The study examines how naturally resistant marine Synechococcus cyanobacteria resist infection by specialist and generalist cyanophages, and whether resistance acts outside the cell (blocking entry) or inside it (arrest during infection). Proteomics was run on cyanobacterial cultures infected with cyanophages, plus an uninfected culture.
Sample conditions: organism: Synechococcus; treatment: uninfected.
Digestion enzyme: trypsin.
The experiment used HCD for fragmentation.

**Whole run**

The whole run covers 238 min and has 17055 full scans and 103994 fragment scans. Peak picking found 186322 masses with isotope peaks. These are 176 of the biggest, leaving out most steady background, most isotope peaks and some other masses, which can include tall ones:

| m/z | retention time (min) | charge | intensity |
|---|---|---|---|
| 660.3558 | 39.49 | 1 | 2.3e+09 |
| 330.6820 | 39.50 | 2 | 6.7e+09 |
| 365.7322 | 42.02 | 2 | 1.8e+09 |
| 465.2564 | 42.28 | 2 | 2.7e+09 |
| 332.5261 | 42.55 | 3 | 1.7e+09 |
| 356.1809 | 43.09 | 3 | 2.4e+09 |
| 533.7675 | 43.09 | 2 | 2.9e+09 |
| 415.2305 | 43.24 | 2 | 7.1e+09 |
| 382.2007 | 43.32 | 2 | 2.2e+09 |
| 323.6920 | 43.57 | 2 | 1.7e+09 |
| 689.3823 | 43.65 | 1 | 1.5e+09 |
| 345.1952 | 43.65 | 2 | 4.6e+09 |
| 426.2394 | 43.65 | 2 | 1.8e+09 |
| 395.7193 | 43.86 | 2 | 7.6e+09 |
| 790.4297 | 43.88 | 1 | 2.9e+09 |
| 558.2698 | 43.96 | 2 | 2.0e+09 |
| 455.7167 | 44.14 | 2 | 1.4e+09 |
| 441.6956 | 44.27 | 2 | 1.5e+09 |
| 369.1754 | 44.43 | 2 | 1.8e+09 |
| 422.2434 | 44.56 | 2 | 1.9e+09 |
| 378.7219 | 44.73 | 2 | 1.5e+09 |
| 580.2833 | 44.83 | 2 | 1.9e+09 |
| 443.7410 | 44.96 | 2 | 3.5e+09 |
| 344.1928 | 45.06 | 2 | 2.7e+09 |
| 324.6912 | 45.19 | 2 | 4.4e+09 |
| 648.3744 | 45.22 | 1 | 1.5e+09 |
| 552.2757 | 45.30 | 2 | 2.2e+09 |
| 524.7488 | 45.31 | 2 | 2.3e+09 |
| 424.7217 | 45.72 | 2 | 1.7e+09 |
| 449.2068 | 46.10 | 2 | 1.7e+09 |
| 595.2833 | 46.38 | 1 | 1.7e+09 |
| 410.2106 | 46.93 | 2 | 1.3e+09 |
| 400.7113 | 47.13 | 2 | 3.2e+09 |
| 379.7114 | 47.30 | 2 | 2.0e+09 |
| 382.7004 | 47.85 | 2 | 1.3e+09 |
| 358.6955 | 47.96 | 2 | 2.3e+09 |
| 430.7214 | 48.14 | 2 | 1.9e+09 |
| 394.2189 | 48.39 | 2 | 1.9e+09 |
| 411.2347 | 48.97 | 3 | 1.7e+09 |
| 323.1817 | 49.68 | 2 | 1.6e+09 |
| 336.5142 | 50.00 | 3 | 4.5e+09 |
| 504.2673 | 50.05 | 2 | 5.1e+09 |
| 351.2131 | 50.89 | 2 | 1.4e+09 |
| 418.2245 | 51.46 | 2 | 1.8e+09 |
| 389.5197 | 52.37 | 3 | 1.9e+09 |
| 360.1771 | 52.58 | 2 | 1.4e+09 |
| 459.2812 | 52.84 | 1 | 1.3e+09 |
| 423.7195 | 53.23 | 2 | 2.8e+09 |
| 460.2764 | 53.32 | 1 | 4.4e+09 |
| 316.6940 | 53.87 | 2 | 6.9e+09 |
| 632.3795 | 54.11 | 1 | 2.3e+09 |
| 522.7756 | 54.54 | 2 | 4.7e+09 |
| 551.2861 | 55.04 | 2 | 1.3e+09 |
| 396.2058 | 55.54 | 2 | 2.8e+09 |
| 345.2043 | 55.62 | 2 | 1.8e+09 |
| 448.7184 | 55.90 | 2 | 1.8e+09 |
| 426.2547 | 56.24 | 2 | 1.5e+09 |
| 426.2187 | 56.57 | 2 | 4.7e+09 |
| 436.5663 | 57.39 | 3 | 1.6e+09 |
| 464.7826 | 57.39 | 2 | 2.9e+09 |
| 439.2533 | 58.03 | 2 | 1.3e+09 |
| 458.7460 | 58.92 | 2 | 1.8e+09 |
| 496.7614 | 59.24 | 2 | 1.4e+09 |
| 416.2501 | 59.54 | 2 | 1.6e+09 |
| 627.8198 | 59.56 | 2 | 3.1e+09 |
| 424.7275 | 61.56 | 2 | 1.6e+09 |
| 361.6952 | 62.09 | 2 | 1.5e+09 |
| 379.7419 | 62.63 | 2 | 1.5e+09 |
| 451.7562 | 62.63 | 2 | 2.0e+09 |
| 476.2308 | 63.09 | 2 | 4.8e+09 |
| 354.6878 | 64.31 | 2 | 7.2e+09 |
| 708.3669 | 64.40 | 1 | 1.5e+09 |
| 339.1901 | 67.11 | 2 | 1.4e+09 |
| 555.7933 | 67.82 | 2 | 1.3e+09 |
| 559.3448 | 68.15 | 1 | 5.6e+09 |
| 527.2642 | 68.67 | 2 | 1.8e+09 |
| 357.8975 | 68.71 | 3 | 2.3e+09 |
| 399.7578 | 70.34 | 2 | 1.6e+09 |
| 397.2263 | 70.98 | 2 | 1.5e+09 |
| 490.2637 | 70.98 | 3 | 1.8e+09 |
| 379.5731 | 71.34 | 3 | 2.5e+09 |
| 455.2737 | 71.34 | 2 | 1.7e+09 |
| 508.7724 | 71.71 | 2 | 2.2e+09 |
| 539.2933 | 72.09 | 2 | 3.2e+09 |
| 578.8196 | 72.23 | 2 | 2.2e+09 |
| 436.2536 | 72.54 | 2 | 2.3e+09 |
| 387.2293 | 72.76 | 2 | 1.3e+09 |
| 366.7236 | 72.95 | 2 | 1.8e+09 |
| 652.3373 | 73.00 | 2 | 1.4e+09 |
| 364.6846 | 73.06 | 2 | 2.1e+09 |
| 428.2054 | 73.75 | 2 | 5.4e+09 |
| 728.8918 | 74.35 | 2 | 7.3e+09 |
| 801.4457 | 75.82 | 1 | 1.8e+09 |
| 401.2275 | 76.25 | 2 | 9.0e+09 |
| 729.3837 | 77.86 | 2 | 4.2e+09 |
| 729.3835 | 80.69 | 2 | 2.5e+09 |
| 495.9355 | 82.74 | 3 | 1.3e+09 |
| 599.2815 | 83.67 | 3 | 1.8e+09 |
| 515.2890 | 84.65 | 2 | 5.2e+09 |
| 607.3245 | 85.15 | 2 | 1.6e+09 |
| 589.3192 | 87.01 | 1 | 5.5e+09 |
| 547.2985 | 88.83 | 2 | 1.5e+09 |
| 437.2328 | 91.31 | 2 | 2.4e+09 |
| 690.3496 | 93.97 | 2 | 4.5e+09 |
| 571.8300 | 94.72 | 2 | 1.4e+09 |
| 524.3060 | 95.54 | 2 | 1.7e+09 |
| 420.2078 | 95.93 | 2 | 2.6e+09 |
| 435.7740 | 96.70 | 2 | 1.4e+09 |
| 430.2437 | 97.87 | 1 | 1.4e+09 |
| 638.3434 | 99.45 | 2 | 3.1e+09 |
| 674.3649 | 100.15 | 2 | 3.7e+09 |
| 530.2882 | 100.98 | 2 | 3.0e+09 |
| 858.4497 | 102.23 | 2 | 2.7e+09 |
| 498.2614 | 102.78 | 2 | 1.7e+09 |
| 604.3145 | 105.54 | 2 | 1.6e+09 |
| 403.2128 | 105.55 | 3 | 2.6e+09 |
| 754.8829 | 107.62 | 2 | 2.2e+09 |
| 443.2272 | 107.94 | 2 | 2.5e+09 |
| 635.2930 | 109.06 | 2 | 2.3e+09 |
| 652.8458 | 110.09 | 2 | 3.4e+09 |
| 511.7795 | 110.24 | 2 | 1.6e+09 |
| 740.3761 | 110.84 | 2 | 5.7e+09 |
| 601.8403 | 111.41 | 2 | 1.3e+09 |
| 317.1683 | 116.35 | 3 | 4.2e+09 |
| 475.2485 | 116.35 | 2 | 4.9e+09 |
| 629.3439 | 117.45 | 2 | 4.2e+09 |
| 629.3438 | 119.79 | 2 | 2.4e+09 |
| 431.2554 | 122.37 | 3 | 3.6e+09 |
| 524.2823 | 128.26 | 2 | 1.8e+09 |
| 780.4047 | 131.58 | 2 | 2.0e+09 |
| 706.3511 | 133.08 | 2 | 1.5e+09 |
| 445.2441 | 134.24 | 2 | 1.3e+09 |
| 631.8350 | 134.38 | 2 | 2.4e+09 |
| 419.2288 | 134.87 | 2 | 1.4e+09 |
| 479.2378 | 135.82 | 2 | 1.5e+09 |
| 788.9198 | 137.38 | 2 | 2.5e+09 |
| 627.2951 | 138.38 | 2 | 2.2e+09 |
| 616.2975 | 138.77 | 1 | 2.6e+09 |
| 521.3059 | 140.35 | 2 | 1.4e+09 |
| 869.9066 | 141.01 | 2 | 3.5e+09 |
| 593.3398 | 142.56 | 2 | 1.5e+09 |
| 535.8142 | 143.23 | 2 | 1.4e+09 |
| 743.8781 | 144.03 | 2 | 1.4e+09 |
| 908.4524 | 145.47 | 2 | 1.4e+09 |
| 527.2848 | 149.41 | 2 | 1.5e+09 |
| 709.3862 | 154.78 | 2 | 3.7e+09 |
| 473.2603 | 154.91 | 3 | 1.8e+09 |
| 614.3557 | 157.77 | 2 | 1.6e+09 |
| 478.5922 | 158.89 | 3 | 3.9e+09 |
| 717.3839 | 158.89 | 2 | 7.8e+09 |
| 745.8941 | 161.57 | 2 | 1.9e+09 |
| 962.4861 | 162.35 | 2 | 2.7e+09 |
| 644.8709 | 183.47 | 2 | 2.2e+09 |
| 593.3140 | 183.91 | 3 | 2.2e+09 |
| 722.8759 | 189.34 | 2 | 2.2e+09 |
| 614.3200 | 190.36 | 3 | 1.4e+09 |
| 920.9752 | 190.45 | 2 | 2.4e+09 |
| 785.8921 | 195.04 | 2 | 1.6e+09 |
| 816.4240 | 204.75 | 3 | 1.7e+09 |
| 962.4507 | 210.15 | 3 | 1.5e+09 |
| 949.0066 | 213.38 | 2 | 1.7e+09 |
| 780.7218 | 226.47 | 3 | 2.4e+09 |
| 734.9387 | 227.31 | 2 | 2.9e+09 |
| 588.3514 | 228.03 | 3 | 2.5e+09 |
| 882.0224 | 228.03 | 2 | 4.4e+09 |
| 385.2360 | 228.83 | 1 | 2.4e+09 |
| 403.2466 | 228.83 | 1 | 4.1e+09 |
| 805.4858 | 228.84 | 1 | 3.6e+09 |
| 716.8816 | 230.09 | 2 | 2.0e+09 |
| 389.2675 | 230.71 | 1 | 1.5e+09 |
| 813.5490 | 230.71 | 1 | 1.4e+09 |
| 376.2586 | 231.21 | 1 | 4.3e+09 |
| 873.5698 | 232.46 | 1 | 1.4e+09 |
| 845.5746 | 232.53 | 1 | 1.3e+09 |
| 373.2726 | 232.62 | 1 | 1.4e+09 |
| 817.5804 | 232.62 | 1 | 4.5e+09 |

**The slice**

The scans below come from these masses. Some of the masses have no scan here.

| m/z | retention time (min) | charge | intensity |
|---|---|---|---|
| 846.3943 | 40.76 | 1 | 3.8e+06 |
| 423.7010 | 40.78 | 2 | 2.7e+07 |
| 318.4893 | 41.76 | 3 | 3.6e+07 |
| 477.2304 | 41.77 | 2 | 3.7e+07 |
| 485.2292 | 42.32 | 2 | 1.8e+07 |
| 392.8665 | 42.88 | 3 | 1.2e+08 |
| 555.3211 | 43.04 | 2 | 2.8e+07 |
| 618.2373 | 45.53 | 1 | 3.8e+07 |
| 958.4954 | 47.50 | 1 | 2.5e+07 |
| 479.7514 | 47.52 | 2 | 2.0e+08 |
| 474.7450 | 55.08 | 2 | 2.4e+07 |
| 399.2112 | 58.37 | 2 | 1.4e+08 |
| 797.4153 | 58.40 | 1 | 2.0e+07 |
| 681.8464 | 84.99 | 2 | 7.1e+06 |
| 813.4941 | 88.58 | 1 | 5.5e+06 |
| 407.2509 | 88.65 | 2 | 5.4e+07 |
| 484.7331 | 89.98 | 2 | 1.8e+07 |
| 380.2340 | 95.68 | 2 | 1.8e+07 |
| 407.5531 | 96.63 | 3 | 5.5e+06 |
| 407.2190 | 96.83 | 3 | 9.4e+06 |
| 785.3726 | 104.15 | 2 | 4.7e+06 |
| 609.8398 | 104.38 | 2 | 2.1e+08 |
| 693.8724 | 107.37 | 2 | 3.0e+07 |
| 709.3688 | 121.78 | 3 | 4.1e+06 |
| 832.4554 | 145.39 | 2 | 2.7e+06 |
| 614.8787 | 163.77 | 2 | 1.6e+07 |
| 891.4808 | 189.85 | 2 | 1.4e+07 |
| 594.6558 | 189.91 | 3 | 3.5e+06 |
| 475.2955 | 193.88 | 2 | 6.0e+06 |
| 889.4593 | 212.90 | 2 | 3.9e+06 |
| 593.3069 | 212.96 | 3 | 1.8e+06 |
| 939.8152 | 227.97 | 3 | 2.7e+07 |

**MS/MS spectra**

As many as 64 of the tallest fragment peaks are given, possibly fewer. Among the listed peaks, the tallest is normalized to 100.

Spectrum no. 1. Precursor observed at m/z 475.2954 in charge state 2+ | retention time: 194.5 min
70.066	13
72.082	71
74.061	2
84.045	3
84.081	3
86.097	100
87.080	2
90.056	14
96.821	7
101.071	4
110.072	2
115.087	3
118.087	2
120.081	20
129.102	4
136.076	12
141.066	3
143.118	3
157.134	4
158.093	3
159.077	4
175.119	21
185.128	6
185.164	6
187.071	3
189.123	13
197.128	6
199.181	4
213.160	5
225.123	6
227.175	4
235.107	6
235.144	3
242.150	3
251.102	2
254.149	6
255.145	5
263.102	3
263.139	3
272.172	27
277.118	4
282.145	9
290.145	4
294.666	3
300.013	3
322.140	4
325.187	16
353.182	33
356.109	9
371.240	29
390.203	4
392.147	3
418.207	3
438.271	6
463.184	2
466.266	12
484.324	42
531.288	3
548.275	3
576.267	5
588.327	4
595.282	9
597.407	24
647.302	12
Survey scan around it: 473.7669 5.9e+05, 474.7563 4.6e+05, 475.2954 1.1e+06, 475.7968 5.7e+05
Interpreted peaks: 175.12 (y(1) +R); 272.17 (y(2) +P); 371.24 (y(3) +V); 484.32 (y(4) +L); 597.41 (y(5) +L); 225.12 (b(2) +(pyro)-QL); 282.15 (b(3) +G); 353.18 (b(4) +A); 466.27 (b(5) +L); 158.09 (y(1)-NH3); 255.15 (y(2)-NH3); 84.05 (a(1)); 197.13 (a(2)); 254.15 (a(3)); 325.19 (a(4)); 438.27 (a(5)); 157.13 (int AL-CO); 185.13 (int AL); 185.16 (int LV-CO); 199.18 (int LL-CO); 213.16 (int LV); 227.18 (int LL); 242.15 (int LGA); 70.07 (immonium P); 72.08 (immonium V); 86.10 (immonium L/I); 101.07 (immonium Q)
Proposed sequence: (pyro)-QLGALLVPR
Confidence in the match: 99%
Alternatives: n/a

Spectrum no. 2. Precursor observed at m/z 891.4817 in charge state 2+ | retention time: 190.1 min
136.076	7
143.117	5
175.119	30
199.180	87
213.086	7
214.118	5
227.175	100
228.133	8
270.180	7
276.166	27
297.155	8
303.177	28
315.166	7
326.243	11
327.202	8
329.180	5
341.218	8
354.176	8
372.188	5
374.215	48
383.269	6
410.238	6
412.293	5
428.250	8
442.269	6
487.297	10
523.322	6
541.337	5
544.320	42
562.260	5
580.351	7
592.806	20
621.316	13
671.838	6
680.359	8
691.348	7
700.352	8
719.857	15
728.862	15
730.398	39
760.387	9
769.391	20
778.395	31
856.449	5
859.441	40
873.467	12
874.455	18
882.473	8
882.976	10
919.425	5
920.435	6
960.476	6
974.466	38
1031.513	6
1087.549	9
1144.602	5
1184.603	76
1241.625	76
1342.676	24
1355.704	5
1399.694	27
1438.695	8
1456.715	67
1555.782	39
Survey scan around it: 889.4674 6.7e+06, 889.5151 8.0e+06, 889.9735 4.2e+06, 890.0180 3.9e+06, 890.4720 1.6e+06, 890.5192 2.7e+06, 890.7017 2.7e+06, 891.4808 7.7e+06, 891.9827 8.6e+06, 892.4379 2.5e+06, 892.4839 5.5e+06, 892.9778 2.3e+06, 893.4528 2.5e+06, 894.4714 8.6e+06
Interpreted peaks: 175.12 (y(1) +R); 303.18 (y(3) +GA); 374.22 (y(4) +A); 487.30 (y(5) +I); 544.32 (y(6) +G); 730.40 (y(7) +W); 859.44 (y(8) +E); 974.47 (y(9) +D); 1087.55 (y(10) +L); 1184.60 (y(11) +P); 592.81 (y(11)(2+)); 1241.63 (y(12) +G); 621.32 (y(12)(2+)); 1342.68 (y(13) +T); 671.84 (y(13)(2+)); 1399.69 (y(14) +G); 700.35 (y(14)(2+)); 1456.72 (y(15) +G); 728.86 (y(15)(2+)); 1555.78 (y(16) +V); 778.40 (y(16)(2+)); 227.18 (b(2) +LI); 326.24 (b(3) +V); 383.27 (b(4) +G); 541.34 (b(6) +GT); 691.35 (y(14)-H2O(2+)); 1438.70 (y(15)-H2O); 719.86 (y(15)-H2O(2+)); 769.39 (y(16)-H2O(2+)); 523.32 (b(6)-H2O); 199.18 (a(2)); 882.47 (p-H2O(2+)); 214.12 (int VGG); 270.18 (int IVG); 315.17 (int VGGT); 327.20 (int IVGG); 882.98 (p-H2O(2+) iso1)
Proposed sequence: LIVGGTGPLDEWGIAGAR
Confidence in the match: 99%
Alternatives: n/a

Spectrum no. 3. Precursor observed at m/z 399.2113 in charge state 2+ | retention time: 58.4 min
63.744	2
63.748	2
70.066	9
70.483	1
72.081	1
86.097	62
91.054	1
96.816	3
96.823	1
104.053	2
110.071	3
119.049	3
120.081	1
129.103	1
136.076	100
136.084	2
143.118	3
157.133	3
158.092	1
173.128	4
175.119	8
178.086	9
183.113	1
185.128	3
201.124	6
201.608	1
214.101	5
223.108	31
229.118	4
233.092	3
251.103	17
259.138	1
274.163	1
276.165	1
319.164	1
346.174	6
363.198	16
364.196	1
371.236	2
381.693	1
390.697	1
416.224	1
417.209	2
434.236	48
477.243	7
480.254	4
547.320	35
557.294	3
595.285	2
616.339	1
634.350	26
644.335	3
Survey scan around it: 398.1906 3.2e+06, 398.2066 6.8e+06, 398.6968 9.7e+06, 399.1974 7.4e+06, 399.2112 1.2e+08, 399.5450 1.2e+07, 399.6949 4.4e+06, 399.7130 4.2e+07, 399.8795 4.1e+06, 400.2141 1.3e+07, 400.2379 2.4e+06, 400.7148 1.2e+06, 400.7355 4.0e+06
Interpreted peaks: 175.12 (y(1) +R); 276.17 (y(2) +T); 363.20 (y(3) +S); 434.24 (y(4) +A); 547.32 (y(5) +I); 274.16 (y(5)(2+)); 634.35 (y(6) +S); 251.10 (b(2) +YS); 158.09 (y(1)-NH3); 259.14 (y(2)-NH3); 416.22 (y(4)-H2O); 616.34 (y(6)-H2O); 233.09 (b(2)-H2O); 346.17 (b(3)-H2O); 417.21 (b(4)-H2O); 223.11 (a(2)); 390.70 (p-NH3(2+)); 157.13 (int IA-CO); 173.13 (int SI-CO); 183.11 (int SI-H2O); 185.13 (int IA); 201.12 (int SI); 86.10 (immonium L/I); 136.08 (immonium Y)
Proposed sequence: YSIASTR
Confidence in the match: 99%
Alternatives: n/a

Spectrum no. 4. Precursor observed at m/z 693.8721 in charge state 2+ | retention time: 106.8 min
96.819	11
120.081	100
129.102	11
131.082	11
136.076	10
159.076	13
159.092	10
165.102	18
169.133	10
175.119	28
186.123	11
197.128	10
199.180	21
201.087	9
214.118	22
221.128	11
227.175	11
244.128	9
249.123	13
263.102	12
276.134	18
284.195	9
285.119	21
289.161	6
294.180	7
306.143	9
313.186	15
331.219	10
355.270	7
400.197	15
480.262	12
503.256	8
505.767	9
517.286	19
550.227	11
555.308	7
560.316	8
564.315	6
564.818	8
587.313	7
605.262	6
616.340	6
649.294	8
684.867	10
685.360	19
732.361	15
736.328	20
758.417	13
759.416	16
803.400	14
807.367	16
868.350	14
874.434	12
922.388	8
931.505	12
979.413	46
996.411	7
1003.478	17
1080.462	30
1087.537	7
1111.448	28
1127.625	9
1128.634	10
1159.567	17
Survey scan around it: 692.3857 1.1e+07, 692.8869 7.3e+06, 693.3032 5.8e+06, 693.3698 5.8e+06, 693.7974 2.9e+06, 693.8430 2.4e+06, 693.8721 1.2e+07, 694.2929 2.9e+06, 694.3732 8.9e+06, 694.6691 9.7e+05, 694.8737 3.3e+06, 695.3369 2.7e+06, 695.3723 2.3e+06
Interpreted peaks: 175.12 (y(1) +R); 560.32 (y(6)); 732.36 (y(8) +GD); 803.40 (y(9) +A); 874.43 (y(10) +A); 1003.48 (y(11) +E); 1159.57 (y(13) +GV); 227.18 (b(2) +LI); 284.20 (b(3) +G); 199.18 (a(2))
Proposed sequence: LIGVEAAGDGVATGR picked at isotope +1
Confidence in the match: 90%
Alternatives: NVVLELSDGERR, probability 5%
The evidence is split between these peptides.

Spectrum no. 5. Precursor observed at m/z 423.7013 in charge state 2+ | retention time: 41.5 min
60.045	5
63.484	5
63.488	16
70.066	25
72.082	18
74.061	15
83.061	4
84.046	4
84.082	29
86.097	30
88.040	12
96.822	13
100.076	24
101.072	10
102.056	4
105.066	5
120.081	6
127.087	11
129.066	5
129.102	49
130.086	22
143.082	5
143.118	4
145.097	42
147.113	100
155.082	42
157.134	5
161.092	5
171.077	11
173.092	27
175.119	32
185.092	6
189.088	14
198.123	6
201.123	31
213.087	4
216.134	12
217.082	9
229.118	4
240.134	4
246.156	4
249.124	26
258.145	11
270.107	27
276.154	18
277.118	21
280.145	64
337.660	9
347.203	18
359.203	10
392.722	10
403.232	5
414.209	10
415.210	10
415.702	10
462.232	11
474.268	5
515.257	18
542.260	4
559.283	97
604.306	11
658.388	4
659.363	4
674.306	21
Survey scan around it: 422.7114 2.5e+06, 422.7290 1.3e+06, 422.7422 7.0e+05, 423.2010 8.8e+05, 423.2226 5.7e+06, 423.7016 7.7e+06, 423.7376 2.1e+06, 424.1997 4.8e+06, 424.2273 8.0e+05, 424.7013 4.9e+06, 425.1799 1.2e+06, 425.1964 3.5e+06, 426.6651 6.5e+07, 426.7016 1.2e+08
Interpreted peaks: 175.12 (y(1) +R); 246.16 (y(2) +A); 347.20 (y(3) +T); 462.23 (y(4) +D); 559.28 (y(5) +P); 280.15 (y(5)(2+)); 674.31 (y(6) +D); 337.66 (y(6)(2+)); 173.09 (b(2) +AT); 542.26 (y(5)-NH3); 155.08 (b(2)-H2O); 270.11 (b(3)-H2O); 145.10 (a(2)); 70.07 (immonium P); 74.06 (immonium T); 88.04 (immonium D)
Proposed sequence: ATDPDTAR
Confidence in the match: 99%
Alternatives: n/a

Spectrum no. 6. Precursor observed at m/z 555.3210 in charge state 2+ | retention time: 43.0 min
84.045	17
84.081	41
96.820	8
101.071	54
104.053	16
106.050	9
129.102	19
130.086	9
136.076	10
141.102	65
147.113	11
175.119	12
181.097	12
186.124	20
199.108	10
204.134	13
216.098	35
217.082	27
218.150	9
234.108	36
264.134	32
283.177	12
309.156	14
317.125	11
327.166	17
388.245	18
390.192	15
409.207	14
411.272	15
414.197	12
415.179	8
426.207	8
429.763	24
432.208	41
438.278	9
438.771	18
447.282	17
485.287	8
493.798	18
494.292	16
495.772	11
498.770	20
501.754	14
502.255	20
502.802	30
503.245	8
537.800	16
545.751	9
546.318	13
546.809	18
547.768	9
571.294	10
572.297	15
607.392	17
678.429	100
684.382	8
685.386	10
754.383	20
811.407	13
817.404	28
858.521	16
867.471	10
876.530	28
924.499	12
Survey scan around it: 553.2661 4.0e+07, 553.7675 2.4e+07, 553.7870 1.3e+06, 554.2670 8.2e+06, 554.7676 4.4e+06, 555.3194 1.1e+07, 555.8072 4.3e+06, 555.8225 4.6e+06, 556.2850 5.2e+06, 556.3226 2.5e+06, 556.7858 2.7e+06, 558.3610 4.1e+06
Interpreted peaks: 106.05 (y(1) +S); 234.11 (y(2) +Q); 432.21 (y(4) +PT); 503.25 (y(5) +A); 186.12 (b(1) +(cam)-K); 283.18 (b(2) +P); 411.27 (b(3) +K); 607.39 (b(5) +PV); 678.43 (b(6) +A); 388.25 (b(7)(2+) +P); 876.53 (b(8) +T); 438.77 (b(8)(2+)); 502.80 (b(9)(2+) +Q); 216.10 (y(2)-H2O); 217.08 (y(2)-NH3); 414.20 (y(4)-H2O); 415.18 (y(4)-NH3); 858.52 (b(8)-H2O); 429.76 (b(8)-H2O(2+)); 493.80 (b(9)-H2O(2+)); 546.32 (p-H2O(2+)); 546.81 (p-NH3(2+)); 181.10 (int PT-H2O); 199.11 (int PT); 309.16 (int PTQ-H2O); 327.17 (int PTQ); 84.05 (immonium Q-NH3); 84.08 (immonium K-NH3); 101.07 (immonium Q)
Proposed sequence: (cam)-KPKPVAPTQS
Confidence in the match: 45%
Alternatives: K(cam)PKPVAPTQS, probability 40%
Too few site-determining ions to place the modification firmly.

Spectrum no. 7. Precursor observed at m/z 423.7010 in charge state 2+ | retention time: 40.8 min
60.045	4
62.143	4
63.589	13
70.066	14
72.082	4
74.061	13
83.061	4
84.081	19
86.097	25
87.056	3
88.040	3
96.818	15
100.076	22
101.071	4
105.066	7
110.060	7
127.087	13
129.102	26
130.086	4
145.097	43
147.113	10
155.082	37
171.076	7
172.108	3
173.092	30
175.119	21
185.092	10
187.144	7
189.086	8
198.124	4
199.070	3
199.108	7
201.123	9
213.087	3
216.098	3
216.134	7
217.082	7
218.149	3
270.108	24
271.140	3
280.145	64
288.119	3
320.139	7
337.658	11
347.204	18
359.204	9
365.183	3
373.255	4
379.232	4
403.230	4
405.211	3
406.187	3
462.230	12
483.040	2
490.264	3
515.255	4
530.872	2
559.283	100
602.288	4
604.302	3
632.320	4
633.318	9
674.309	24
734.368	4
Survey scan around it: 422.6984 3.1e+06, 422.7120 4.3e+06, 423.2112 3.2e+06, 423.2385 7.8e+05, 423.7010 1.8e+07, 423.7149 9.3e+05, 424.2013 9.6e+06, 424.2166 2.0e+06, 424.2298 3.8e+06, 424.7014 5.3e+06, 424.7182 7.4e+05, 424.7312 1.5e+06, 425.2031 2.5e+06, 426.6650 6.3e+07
Same precursor as scan 5. The peaks in common include that scan's b(2), y(1), y(3), y(4), y(5), y(5)(2+), y(6) and y(6)(2+).
Interpreted peaks: 175.12 (y(1) +R); 347.20 (y(3) +TA); 462.23 (y(4) +D); 559.28 (y(5) +P); 280.15 (y(5)(2+)); 674.31 (y(6) +D); 337.66 (y(6)(2+)); 173.09 (b(2) +AT); 288.12 (b(3) +D); 271.14 (y(5)-H2O(2+)); 155.08 (b(2)-H2O); 270.11 (b(3)-H2O); 145.10 (a(2)); 185.09 (int DP-CO); 189.09 (int TD-CO); 199.07 (int TD-H2O); 213.09 (int DP); 217.08 (int TD); 70.07 (immonium P); 74.06 (immonium T); 88.04 (immonium D)
Proposed sequence: ATDPDTAR
Confidence in the match: 99%
Alternatives: n/a

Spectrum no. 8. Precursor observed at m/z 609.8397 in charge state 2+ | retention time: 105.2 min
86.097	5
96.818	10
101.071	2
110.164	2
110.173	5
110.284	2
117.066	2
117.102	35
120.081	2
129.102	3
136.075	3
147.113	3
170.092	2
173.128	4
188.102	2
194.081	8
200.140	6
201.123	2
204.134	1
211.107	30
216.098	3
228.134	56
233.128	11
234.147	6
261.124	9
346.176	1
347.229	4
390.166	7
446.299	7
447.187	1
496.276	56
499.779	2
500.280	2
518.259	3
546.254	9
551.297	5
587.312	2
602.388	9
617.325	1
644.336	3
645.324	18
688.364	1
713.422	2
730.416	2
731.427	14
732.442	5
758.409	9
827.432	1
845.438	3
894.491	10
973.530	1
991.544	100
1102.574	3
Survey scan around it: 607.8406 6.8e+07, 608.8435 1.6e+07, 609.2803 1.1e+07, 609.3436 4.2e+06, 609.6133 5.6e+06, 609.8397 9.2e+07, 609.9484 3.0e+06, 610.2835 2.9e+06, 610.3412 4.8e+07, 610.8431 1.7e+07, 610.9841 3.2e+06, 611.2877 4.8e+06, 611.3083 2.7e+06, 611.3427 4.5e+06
Interpreted peaks: 147.11 (y(1) +K); 234.15 (y(2) +S); 347.23 (y(3) +I); 446.30 (y(4) +V); 602.39 (y(6) +GV); 731.43 (y(7) +E); 894.49 (y(8) +Y); 991.54 (y(9) +P); 496.28 (y(9)(2+)); 228.13 (b(2) +VQ); 129.10 (y(1)-H2O); 713.42 (y(7)-H2O); 973.53 (y(9)-H2O); 1102.57 (y(10)-NH3); 551.30 (y(10)-H2O(2+)); 211.11 (b(2)-NH3); 200.14 (a(2)); 173.13 (int IS-CO); 201.12 (int IS); 233.13 (int PY-CO); 261.12 (int PY); 390.17 (int PYE); 447.19 (int PYEG); 546.25 (int PYEGV); 645.32 (int PYEGVV); 86.10 (immonium L/I); 101.07 (immonium Q); 136.08 (immonium Y)
Proposed sequence: VQPYEGVVISK
Confidence in the match: 99%
Alternatives: n/a

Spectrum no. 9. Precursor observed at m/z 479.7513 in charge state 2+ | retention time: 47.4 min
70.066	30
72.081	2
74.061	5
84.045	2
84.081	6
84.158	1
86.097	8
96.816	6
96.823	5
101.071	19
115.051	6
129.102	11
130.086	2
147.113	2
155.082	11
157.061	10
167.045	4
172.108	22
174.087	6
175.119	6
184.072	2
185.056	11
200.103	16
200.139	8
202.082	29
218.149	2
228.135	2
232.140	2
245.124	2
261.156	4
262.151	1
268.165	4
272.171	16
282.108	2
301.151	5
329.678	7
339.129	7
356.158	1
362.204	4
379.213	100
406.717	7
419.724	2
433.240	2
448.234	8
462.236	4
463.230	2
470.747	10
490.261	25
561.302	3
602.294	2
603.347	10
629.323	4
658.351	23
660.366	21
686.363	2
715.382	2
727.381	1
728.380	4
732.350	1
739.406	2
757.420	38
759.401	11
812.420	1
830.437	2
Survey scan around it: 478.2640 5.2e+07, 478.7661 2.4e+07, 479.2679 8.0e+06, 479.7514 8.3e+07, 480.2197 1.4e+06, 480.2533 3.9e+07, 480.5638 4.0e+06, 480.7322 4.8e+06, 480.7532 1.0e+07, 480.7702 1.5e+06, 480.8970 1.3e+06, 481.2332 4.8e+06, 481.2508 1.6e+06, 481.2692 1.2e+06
Interpreted peaks: 147.11 (y(1) +K); 261.16 (y(3) +GG); 362.20 (y(4) +T); 433.24 (y(5) +A); 490.26 (y(6) +G); 603.35 (y(7) +L); 660.37 (y(8) +G); 757.42 (y(9) +P); 379.21 (y(9)(2+)); 202.08 (b(2) +SN); 356.16 (b(4) +PG); 129.10 (y(1)-H2O); 130.09 (y(1)-NH3); 739.41 (y(9)-H2O); 184.07 (b(2)-H2O); 185.06 (b(2)-NH3); 282.11 (b(3)-NH3); 339.13 (b(4)-NH3); 174.09 (a(2)); 470.75 (p-H2O(2+)); 115.05 (int GG); 155.08 (int PG); 228.14 (int GLG); 268.17 (int PGL); 70.07 (immonium P); 74.06 (immonium T); 84.08 (immonium K-NH3); 86.10 (immonium L/I)
Proposed sequence: SNPGLGATGGK
Confidence in the match: 99%
Alternatives: n/a

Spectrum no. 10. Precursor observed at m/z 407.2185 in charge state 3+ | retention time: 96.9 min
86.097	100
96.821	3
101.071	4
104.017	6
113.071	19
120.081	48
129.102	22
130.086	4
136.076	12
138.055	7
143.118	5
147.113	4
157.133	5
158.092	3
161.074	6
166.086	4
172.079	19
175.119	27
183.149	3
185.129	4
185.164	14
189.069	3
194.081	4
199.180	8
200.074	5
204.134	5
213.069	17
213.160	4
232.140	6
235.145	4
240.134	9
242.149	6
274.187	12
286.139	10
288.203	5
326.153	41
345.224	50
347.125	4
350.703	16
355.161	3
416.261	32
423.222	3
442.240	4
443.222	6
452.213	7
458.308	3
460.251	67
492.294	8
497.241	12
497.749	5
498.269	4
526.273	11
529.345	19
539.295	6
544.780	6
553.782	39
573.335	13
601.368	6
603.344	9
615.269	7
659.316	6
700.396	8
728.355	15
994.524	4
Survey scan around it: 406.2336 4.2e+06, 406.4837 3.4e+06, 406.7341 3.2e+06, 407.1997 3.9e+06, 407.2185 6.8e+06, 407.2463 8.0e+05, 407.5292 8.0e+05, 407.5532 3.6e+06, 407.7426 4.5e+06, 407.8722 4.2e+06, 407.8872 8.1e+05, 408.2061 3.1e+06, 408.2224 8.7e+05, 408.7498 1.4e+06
Interpreted peaks: 175.12 (y(1) +R); 274.19 (y(2) +V); 345.22 (y(3) +A); 492.29 (y(4) +F); 497.24 (y(8)(2+)); 553.78 (y(9)(2+) +L); 728.36 (b(6)); 158.09 (y(1)-NH3); 544.78 (y(9)-H2O(2+)); 199.18 (a(2)); 86.10 (immonium L/I); 120.08 (immonium F)
Proposed sequence: ILRDDDFAVR
Confidence in the match: 99%
Alternatives: n/a

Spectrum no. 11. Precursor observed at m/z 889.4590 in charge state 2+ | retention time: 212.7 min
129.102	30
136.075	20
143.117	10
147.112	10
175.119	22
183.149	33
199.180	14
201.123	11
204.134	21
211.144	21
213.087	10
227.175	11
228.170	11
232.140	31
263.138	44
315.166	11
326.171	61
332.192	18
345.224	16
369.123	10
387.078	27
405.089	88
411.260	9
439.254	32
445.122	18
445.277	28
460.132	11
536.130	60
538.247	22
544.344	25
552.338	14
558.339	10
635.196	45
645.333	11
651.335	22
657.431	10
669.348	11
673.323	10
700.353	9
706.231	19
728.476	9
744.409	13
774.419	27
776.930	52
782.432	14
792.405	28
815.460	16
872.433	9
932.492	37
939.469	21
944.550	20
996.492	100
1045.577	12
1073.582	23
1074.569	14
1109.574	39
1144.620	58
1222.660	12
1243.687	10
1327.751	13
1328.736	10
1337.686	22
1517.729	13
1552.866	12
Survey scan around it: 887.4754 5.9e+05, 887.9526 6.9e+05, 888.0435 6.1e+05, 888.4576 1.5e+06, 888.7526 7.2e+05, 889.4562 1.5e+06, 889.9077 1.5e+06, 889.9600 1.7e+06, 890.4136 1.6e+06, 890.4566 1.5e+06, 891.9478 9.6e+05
Interpreted peaks: 175.12 (y(1) +R); 232.14 (y(2) +G); 345.22 (y(3) +I); 558.34 (y(6) +GGV); 792.41 (y(8) +SM(ox)); 939.47 (y(9) +F); 996.49 (y(10) +G); 1109.57 (y(11) +L); 1222.66 (y(12) +L); 1337.69 (y(13) +D); 774.42 (y(15)(2+) +PI); 669.35 (b(6)); 782.43 (b(7) +L); 932.49 (y(10)-CH4SO); 1045.58 (y(11)-CH4SO); 213.09 (b(2)-H2O); 538.25 (b(5)-H2O); 651.34 (b(6)-H2O); 326.17 (int PID); 439.25 (int PIDL); 552.34 (int PIDLL)
Proposed sequence: ETPIDLLGFSM(ox)GGVIGR
Confidence in the match: 99%
Alternatives: n/a

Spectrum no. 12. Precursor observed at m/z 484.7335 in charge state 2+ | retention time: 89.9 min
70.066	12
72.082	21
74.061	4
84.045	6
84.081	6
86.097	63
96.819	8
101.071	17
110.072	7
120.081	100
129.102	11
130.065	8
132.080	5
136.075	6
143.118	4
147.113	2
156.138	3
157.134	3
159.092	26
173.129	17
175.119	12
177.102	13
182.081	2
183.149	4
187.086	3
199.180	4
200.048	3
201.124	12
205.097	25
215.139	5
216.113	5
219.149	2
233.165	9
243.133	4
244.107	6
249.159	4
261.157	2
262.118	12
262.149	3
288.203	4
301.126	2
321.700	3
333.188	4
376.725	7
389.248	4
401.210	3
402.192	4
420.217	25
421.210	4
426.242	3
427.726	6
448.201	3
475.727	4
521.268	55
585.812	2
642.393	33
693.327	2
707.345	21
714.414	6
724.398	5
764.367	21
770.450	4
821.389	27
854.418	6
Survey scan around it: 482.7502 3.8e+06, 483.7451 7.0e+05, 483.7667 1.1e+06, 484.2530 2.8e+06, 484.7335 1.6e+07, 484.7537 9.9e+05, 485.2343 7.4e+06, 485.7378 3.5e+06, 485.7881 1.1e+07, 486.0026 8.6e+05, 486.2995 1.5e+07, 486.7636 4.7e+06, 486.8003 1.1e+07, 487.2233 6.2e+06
Interpreted peaks: 175.12 (y(1) +R); 262.15 (y(2) +S); 333.19 (y(3) +A); 420.22 (y(4) +S); 521.27 (y(5) +T); 707.35 (y(6) +W); 764.37 (y(7) +G); 821.39 (y(8) +G); 205.10 (b(2) +FG); 262.12 (b(3) +G); 448.20 (b(4) +W); 402.19 (y(8)-H2O(2+)); 187.09 (b(2)-H2O); 244.11 (b(3)-H2O); 177.10 (a(2)); 475.73 (p-H2O(2+)); 301.13 (int GGW); 74.06 (immonium T); 120.08 (immonium F); 159.09 (immonium W)
Proposed sequence: FGGWTSASR
Confidence in the match: 99%
Alternatives: n/a

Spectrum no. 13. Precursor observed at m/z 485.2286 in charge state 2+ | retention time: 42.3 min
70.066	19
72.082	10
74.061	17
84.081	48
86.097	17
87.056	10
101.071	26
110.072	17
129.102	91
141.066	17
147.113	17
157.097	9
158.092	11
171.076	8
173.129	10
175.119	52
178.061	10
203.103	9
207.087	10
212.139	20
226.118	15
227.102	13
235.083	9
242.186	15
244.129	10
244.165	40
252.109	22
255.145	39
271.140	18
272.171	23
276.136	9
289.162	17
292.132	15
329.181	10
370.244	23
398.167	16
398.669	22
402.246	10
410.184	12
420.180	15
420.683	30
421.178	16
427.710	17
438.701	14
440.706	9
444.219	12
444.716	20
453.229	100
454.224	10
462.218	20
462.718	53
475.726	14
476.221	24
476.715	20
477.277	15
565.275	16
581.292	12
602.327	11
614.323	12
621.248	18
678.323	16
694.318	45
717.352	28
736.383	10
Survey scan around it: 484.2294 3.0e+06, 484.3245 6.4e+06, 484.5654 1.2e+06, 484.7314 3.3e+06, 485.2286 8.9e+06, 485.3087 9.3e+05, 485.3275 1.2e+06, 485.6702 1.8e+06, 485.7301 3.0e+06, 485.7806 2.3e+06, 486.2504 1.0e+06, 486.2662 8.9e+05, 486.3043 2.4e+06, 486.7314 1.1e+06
Interpreted peaks: 175.12 (y(1) +R); 289.16 (y(2) +N); 402.25 (y(3) +L); 565.28 (y(4) +M(diox)); 694.32 (y(5) +E); 276.14 (b(2) +M(ox)K); 158.09 (y(1)-NH3); 212.14 (b(2)-CH4SO); 453.23 (p-CH4SO(2+)); 476.22 (p-H2O(2+)); 476.72 (p-NH3(2+)); 84.08 (immonium K-NH3); 86.10 (immonium L/I); 87.06 (immonium N)
Proposed sequence: M(ox)KEM(diox)LNR
Confidence in the match: 90%
Alternatives: n/a

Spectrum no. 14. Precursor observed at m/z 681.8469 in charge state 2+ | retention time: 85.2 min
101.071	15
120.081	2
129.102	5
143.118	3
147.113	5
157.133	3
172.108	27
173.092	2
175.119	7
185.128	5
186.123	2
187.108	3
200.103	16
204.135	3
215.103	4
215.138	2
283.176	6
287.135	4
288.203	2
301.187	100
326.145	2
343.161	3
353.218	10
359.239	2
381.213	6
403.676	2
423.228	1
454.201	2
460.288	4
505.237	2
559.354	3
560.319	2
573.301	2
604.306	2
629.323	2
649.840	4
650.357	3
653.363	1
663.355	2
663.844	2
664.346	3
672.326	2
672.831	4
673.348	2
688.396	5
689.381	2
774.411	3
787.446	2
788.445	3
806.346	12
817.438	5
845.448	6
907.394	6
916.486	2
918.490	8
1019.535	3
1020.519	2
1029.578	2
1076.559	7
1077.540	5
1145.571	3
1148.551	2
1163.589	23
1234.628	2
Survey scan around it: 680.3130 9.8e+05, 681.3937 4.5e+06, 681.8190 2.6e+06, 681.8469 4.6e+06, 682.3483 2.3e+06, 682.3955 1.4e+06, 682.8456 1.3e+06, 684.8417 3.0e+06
Interpreted peaks: 175.12 (y(1) +R); 288.20 (y(2) +L); 359.24 (y(3) +A); 460.29 (y(4) +T); 559.35 (y(5) +V); 688.40 (y(6) +E); 817.44 (y(7) +E); 918.49 (y(8) +T); 1019.54 (y(9) +T); 1076.56 (y(10) +G); 1163.59 (y(11) +S); 1234.63 (y(12) +A); 200.10 (b(2) +(cam)-AA); 287.14 (b(3) +S); 1145.57 (y(11)-H2O); 326.15 (b(4)-H2O); 101.07 (a(1)); 172.11 (a(2))
Proposed sequence: (cam)-AASGTTEEVTALR
Confidence in the match: 85%
Alternatives: n/a

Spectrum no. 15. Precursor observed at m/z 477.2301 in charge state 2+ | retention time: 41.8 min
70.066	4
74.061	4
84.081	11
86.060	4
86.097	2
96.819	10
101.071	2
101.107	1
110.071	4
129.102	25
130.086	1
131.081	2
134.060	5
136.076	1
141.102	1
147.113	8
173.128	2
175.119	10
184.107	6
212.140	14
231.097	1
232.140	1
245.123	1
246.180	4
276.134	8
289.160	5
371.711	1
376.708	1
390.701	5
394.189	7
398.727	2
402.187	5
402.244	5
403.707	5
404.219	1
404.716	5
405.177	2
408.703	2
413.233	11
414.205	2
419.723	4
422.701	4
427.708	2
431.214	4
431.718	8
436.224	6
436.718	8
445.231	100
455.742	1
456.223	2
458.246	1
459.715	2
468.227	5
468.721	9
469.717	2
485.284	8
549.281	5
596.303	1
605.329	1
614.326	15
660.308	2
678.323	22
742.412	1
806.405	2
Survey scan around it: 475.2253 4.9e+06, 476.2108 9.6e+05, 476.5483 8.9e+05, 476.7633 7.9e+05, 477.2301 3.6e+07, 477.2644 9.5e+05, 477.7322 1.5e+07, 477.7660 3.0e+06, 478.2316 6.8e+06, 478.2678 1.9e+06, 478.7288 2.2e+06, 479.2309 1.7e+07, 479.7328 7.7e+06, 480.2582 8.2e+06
Relative to scan 13, this peptide measures about 16.00 Da lighter. The peaks in common include scan 13's b(2), y(1), y(2) and y(3). Shifted by that mass: that scan's y(4) to 549.28, y(5) to 678.32.
Interpreted peaks: 175.12 (y(1) +R); 289.16 (y(2) +N); 402.24 (y(3) +L); 549.28 (y(4) +M(ox)); 678.32 (y(5) +E); 806.41 (y(6) +K); 403.71 (y(6)(2+)); 276.13 (b(2) +M(ox)K); 405.18 (b(3) +E); 485.28 (y(4)-CH4SO); 614.33 (y(5)-CH4SO); 660.31 (y(5)-H2O); 742.41 (y(6)-CH4SO); 371.71 (y(6)-CH4SO(2+)); 212.14 (b(2)-CH4SO); 445.23 (p-CH4SO(2+)); 468.23 (p-H2O(2+)); 468.72 (p-NH3(2+)); 84.08 (immonium K-NH3); 86.10 (immonium L/I); 101.11 (immonium K)
Proposed sequence: M(ox)KEM(ox)LNR
Confidence in the match: 99%
Alternatives: n/a

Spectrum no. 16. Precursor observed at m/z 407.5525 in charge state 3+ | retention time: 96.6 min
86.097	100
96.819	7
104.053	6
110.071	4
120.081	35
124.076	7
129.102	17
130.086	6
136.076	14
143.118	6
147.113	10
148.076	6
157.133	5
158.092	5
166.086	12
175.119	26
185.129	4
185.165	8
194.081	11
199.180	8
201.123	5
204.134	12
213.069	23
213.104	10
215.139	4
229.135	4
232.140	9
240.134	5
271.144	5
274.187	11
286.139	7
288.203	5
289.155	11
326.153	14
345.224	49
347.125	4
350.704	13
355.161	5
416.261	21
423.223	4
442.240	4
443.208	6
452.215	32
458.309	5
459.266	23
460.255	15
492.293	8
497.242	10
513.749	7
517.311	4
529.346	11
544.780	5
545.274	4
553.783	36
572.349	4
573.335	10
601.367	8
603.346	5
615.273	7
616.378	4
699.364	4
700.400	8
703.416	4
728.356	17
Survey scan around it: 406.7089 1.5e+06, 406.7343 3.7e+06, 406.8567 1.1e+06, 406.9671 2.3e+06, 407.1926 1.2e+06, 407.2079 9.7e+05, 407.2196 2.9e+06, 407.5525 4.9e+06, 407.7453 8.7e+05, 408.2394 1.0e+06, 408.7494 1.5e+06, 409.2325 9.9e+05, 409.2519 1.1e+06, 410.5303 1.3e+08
Interpreted peaks: 175.12 (y(1) +R); 274.19 (y(2) +V); 345.22 (y(3) +A); 492.29 (y(4) +F); 497.24 (y(8)(2+)); 553.78 (y(9)(2+) +L); 728.36 (b(6)); 158.09 (y(1)-NH3); 544.78 (y(9)-H2O(2+)); 545.27 (y(9)-NH3(2+)); 199.18 (a(2)); 86.10 (immonium L/I); 120.08 (immonium F)
Proposed sequence: ILRDDDFAVR picked at isotope +1
Confidence in the match: 99%
Alternatives: n/a

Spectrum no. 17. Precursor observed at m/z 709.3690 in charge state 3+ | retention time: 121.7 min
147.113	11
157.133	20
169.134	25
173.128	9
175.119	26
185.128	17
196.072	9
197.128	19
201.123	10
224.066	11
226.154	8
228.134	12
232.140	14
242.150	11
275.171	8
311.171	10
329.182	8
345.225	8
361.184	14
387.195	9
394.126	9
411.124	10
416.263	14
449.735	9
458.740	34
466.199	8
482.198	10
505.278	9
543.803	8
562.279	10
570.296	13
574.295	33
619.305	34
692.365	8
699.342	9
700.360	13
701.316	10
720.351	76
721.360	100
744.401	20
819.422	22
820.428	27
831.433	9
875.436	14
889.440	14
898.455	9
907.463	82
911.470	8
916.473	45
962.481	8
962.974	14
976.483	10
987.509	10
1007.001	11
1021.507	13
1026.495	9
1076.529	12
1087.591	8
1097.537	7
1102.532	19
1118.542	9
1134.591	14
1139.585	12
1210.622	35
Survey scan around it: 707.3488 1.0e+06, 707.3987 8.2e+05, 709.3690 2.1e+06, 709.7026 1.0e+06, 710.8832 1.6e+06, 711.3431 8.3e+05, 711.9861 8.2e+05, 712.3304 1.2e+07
Interpreted peaks: 147.11 (y(1) +K); 275.17 (y(3) +GA); 562.28 (y(6) +GTE); 619.31 (y(7) +G); 720.35 (y(8) +T); 819.42 (y(9) +V); 916.47 (y(10) +P); 458.74 (y(10)(2+)); 987.51 (y(11) +A); 1102.53 (y(12) +D); 907.46 (y(18)(2+)); 1007.00 (y(20)(2+) +AQ); 185.13 (b(2) +LA); 911.47 (b(8)); 1139.59 (b(10) +LD); 570.30 (b(10)(2+)); 1210.62 (b(11) +A); 201.12 (y(2)-NH3); 898.46 (y(10)-H2O); 449.74 (y(10)-H2O(2+)); 962.48 (y(19)-H2O(2+)); 962.97 (y(19)-NH3(2+)); 157.13 (a(2)); 169.13 (int PV-CO); 197.13 (int PV)
Proposed sequence: LAQQGIHYLDAPVTGGTEGAK
Confidence in the match: 99%
Alternatives: n/a

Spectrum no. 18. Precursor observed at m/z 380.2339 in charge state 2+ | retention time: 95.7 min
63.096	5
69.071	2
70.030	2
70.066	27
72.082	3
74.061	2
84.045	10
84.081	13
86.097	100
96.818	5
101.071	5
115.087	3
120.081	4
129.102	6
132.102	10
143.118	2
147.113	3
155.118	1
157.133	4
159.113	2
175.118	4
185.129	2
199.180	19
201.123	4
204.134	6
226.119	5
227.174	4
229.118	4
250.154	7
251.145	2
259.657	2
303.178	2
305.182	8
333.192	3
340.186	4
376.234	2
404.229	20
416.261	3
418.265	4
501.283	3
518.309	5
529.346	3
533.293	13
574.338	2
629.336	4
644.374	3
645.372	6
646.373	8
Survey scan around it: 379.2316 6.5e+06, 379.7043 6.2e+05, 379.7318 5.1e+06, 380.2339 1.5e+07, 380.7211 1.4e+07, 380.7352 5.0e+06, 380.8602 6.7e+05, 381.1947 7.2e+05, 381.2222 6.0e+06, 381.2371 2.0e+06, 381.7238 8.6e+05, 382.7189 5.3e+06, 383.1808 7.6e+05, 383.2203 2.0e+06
Interpreted peaks: 147.11 (y(1) +K); 204.13 (y(2) +G); 305.18 (y(3) +T); 418.27 (y(4) +L); 533.29 (y(5) +D); 646.37 (y(6) +L); 227.17 (b(2) +LL); 129.10 (y(1)-H2O); 201.12 (y(4)-NH3(2+)); 199.18 (a(2)); 229.12 (int LD); 74.06 (immonium T); 84.08 (immonium K-NH3); 86.10 (immonium L/I)
Proposed sequence: LLDLTGK
Confidence in the match: 99%
Alternatives: n/a

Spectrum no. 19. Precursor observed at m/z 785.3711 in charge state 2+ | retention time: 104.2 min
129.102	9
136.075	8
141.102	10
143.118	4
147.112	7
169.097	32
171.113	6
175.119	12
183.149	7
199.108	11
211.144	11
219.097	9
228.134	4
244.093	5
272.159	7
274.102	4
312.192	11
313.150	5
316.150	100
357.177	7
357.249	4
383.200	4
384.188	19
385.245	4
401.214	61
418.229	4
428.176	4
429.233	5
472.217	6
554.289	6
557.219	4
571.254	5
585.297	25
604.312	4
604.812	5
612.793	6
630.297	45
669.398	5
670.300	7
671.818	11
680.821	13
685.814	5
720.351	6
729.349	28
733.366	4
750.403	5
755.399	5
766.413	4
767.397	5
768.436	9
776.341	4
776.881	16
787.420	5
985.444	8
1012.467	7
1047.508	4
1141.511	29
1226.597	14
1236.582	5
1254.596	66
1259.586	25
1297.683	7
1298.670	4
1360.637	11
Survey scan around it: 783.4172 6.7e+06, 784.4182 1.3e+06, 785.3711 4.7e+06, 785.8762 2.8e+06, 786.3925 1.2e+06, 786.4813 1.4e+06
Interpreted peaks: 219.10 (y(2) +AE); 316.15 (y(3) +P); 429.23 (y(4) +L); 985.44 (y(10)); 472.22 (b(4)); 585.30 (b(5) +I); 1012.47 (b(10)); 1141.51 (b(11) +E); 571.25 (b(11)(2+)); 1254.60 (b(12) +L); 1236.58 (b(12)-H2O); 1226.60 (a(12)); 313.15 (int PAGS); 428.18 (int PAGSD); 557.22 (int PAGSDE)
Proposed sequence: ERGEIPAGSDELPAE
Confidence in the match: 90%
Alternatives: n/a
Apparently also in the isolation window: IPTPDEYHSIAAEK, charge 2, m/z 785.89; its peaks: 147.11 (y(1)); 211.14 (b(2)); 312.19 (b(3)); 418.23 (y(4)); 755.40 (y(7)); 1047.51 (y(9)); 1259.59 (y(11)); 1360.64 (y(12))

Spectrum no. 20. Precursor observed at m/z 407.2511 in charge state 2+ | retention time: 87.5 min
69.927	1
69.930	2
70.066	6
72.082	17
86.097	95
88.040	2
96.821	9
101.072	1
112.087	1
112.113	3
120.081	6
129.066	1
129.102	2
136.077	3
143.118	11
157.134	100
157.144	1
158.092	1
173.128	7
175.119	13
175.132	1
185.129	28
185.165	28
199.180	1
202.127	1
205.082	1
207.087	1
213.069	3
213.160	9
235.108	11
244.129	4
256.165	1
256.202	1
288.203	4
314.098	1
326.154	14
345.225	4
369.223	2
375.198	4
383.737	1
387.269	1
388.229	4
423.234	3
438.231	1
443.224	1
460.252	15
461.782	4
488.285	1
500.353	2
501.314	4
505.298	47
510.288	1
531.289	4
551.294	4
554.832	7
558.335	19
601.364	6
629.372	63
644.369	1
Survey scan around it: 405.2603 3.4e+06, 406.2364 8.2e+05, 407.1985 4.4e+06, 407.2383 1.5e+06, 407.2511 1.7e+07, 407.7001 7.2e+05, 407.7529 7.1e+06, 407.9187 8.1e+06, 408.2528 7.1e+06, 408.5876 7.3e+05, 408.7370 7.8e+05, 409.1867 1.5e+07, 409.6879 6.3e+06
Interpreted peaks: 175.12 (y(1) +R); 388.23 (y(3) +NV); 501.31 (y(4) +L); 558.34 (y(5) +G); 629.37 (y(6) +A); 185.13 (b(2) +AI); 256.17 (b(3) +A); 158.09 (y(1)-NH3); 157.13 (a(2)); 101.07 (int AG-CO); 129.07 (int AG); 72.08 (immonium V); 86.10 (immonium L/I); 112.09 (immonium R-NH3)
Proposed sequence: AIAGLNVR
Confidence in the match: 99%
Alternatives: n/a

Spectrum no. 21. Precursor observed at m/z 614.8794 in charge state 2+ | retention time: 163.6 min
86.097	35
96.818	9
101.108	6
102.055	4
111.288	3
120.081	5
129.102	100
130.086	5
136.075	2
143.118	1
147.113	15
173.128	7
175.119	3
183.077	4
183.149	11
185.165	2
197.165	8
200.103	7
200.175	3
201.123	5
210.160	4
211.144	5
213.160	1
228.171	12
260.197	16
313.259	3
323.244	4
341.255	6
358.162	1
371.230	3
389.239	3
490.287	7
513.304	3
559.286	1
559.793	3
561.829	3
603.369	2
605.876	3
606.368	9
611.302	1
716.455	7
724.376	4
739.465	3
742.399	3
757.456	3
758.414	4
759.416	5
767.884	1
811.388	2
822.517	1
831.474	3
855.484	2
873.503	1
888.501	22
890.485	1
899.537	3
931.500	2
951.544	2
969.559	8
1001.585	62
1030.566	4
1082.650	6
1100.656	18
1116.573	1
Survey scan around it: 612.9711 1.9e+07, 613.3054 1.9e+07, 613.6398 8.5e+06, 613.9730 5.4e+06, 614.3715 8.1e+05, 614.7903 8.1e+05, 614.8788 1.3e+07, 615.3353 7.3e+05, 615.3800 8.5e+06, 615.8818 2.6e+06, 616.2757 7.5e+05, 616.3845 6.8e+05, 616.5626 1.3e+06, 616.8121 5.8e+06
Interpreted peaks: 147.11 (y(1) +K); 260.20 (y(2) +L); 389.24 (y(3) +E); 490.29 (y(4) +T); 603.37 (y(5) +L); 716.46 (y(6) +L); 831.47 (y(7) +D); 888.50 (y(8) +G); 1001.59 (y(9) +L); 1100.66 (y(10) +V); 228.17 (b(2) +KV); 341.26 (b(3) +L); 513.30 (b(5) +GD); 739.47 (b(7) +LL); 969.56 (b(9) +TE); 1082.65 (b(10) +L); 129.10 (y(1)-H2O); 130.09 (y(1)-NH3); 371.23 (y(3)-H2O); 210.16 (b(2)-H2O); 211.14 (b(2)-NH3); 323.24 (b(3)-H2O); 822.52 (b(8)-H2O); 951.54 (b(9)-H2O); 101.11 (a(1)); 200.18 (a(2)); 313.26 (a(3)); 605.88 (p-H2O(2+)); 606.37 (p-NH3(2+)); 185.17 (int VL-CO); 213.16 (int VL); 86.10 (immonium L/I); 102.06 (immonium E)
Proposed sequence: KVLGDLLTELK
Confidence in the match: 99%
Alternatives: n/a

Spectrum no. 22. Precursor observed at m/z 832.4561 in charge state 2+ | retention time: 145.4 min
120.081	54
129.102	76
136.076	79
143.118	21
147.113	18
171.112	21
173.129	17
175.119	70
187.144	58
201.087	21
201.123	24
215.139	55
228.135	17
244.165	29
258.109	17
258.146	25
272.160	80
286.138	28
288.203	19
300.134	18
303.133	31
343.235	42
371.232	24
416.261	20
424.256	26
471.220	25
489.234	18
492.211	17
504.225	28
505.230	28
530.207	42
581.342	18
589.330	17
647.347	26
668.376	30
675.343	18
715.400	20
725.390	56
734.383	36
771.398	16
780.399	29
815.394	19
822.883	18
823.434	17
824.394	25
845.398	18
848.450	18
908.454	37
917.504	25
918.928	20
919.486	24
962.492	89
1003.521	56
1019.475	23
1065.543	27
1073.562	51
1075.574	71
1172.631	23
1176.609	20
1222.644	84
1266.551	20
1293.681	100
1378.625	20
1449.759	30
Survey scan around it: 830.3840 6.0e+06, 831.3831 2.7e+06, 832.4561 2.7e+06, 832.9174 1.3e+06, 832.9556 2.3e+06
Interpreted peaks: 147.11 (y(1) +K); 734.38 (y(6)); 962.49 (y(8) +EV); 1075.57 (y(9) +I); 1222.64 (y(10) +F); 1293.68 (y(11) +A); 647.35 (y(11)(2+)); 1449.76 (y(13) +GV); 725.39 (y(13)(2+)); 215.14 (b(2) +TL); 272.16 (b(3) +G); 371.23 (b(4) +V); 589.33 (b(6) +AF); 129.10 (y(1)-H2O); 424.26 (b(5)-H2O); 187.14 (a(2)); 244.17 (a(3)); 343.24 (a(4)); 143.12 (int LG-CO); 171.11 (int LG); 228.14 (int GVA); 120.08 (immonium F)
Proposed sequence: TLGVAFIEVNSETRK
Confidence in the match: 99%
Alternatives: n/a

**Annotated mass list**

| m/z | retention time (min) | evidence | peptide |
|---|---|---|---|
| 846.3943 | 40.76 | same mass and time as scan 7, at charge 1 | ATDPDTAR |
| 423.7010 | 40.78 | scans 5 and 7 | ATDPDTAR |
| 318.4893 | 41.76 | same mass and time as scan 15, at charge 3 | M(ox)KEM(ox)LNR |
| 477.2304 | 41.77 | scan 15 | M(ox)KEM(ox)LNR |
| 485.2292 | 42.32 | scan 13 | M(ox)KEM(diox)LNR |
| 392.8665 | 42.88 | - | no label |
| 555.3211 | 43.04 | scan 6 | (cam)-KPKPVAPTQS (site uncertain) |
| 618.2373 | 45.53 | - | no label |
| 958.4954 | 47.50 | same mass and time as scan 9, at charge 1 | SNPGLGATGGK |
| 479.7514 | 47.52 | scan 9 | SNPGLGATGGK |
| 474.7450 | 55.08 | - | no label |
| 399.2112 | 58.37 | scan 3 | YSIASTR |
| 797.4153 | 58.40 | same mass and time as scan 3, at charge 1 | YSIASTR |
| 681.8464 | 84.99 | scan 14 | (cam)-AASGTTEEVTALR |
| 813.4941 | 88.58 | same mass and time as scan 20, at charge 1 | AIAGLNVR |
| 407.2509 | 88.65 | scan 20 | AIAGLNVR |
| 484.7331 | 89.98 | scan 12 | FGGWTSASR |
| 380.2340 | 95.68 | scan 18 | LLDLTGK |
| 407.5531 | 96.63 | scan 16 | ILRDDDFAVR picked at isotope +1 |
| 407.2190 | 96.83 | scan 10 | ILRDDDFAVR |
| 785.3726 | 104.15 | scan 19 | ERGEIPAGSDELPAE |
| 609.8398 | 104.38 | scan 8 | VQPYEGVVISK |
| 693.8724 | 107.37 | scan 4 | LIGVEAAGDGVATGR picked at isotope +1 |
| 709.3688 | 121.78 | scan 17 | LAQQGIHYLDAPVTGGTEGAK |
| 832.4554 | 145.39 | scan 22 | TLGVAFIEVNSETRK |
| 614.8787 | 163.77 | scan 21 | KVLGDLLTELK |
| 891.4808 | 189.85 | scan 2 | LIVGGTGPLDEWGIAGAR |
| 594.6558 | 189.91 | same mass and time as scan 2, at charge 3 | LIVGGTGPLDEWGIAGAR |
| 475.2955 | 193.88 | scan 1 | (pyro)-QLGALLVPR |
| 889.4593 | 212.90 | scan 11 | ETPIDLLGFSM(ox)GGVIGR |
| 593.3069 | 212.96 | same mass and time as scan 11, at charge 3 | ETPIDLLGFSM(ox)GGVIGR |
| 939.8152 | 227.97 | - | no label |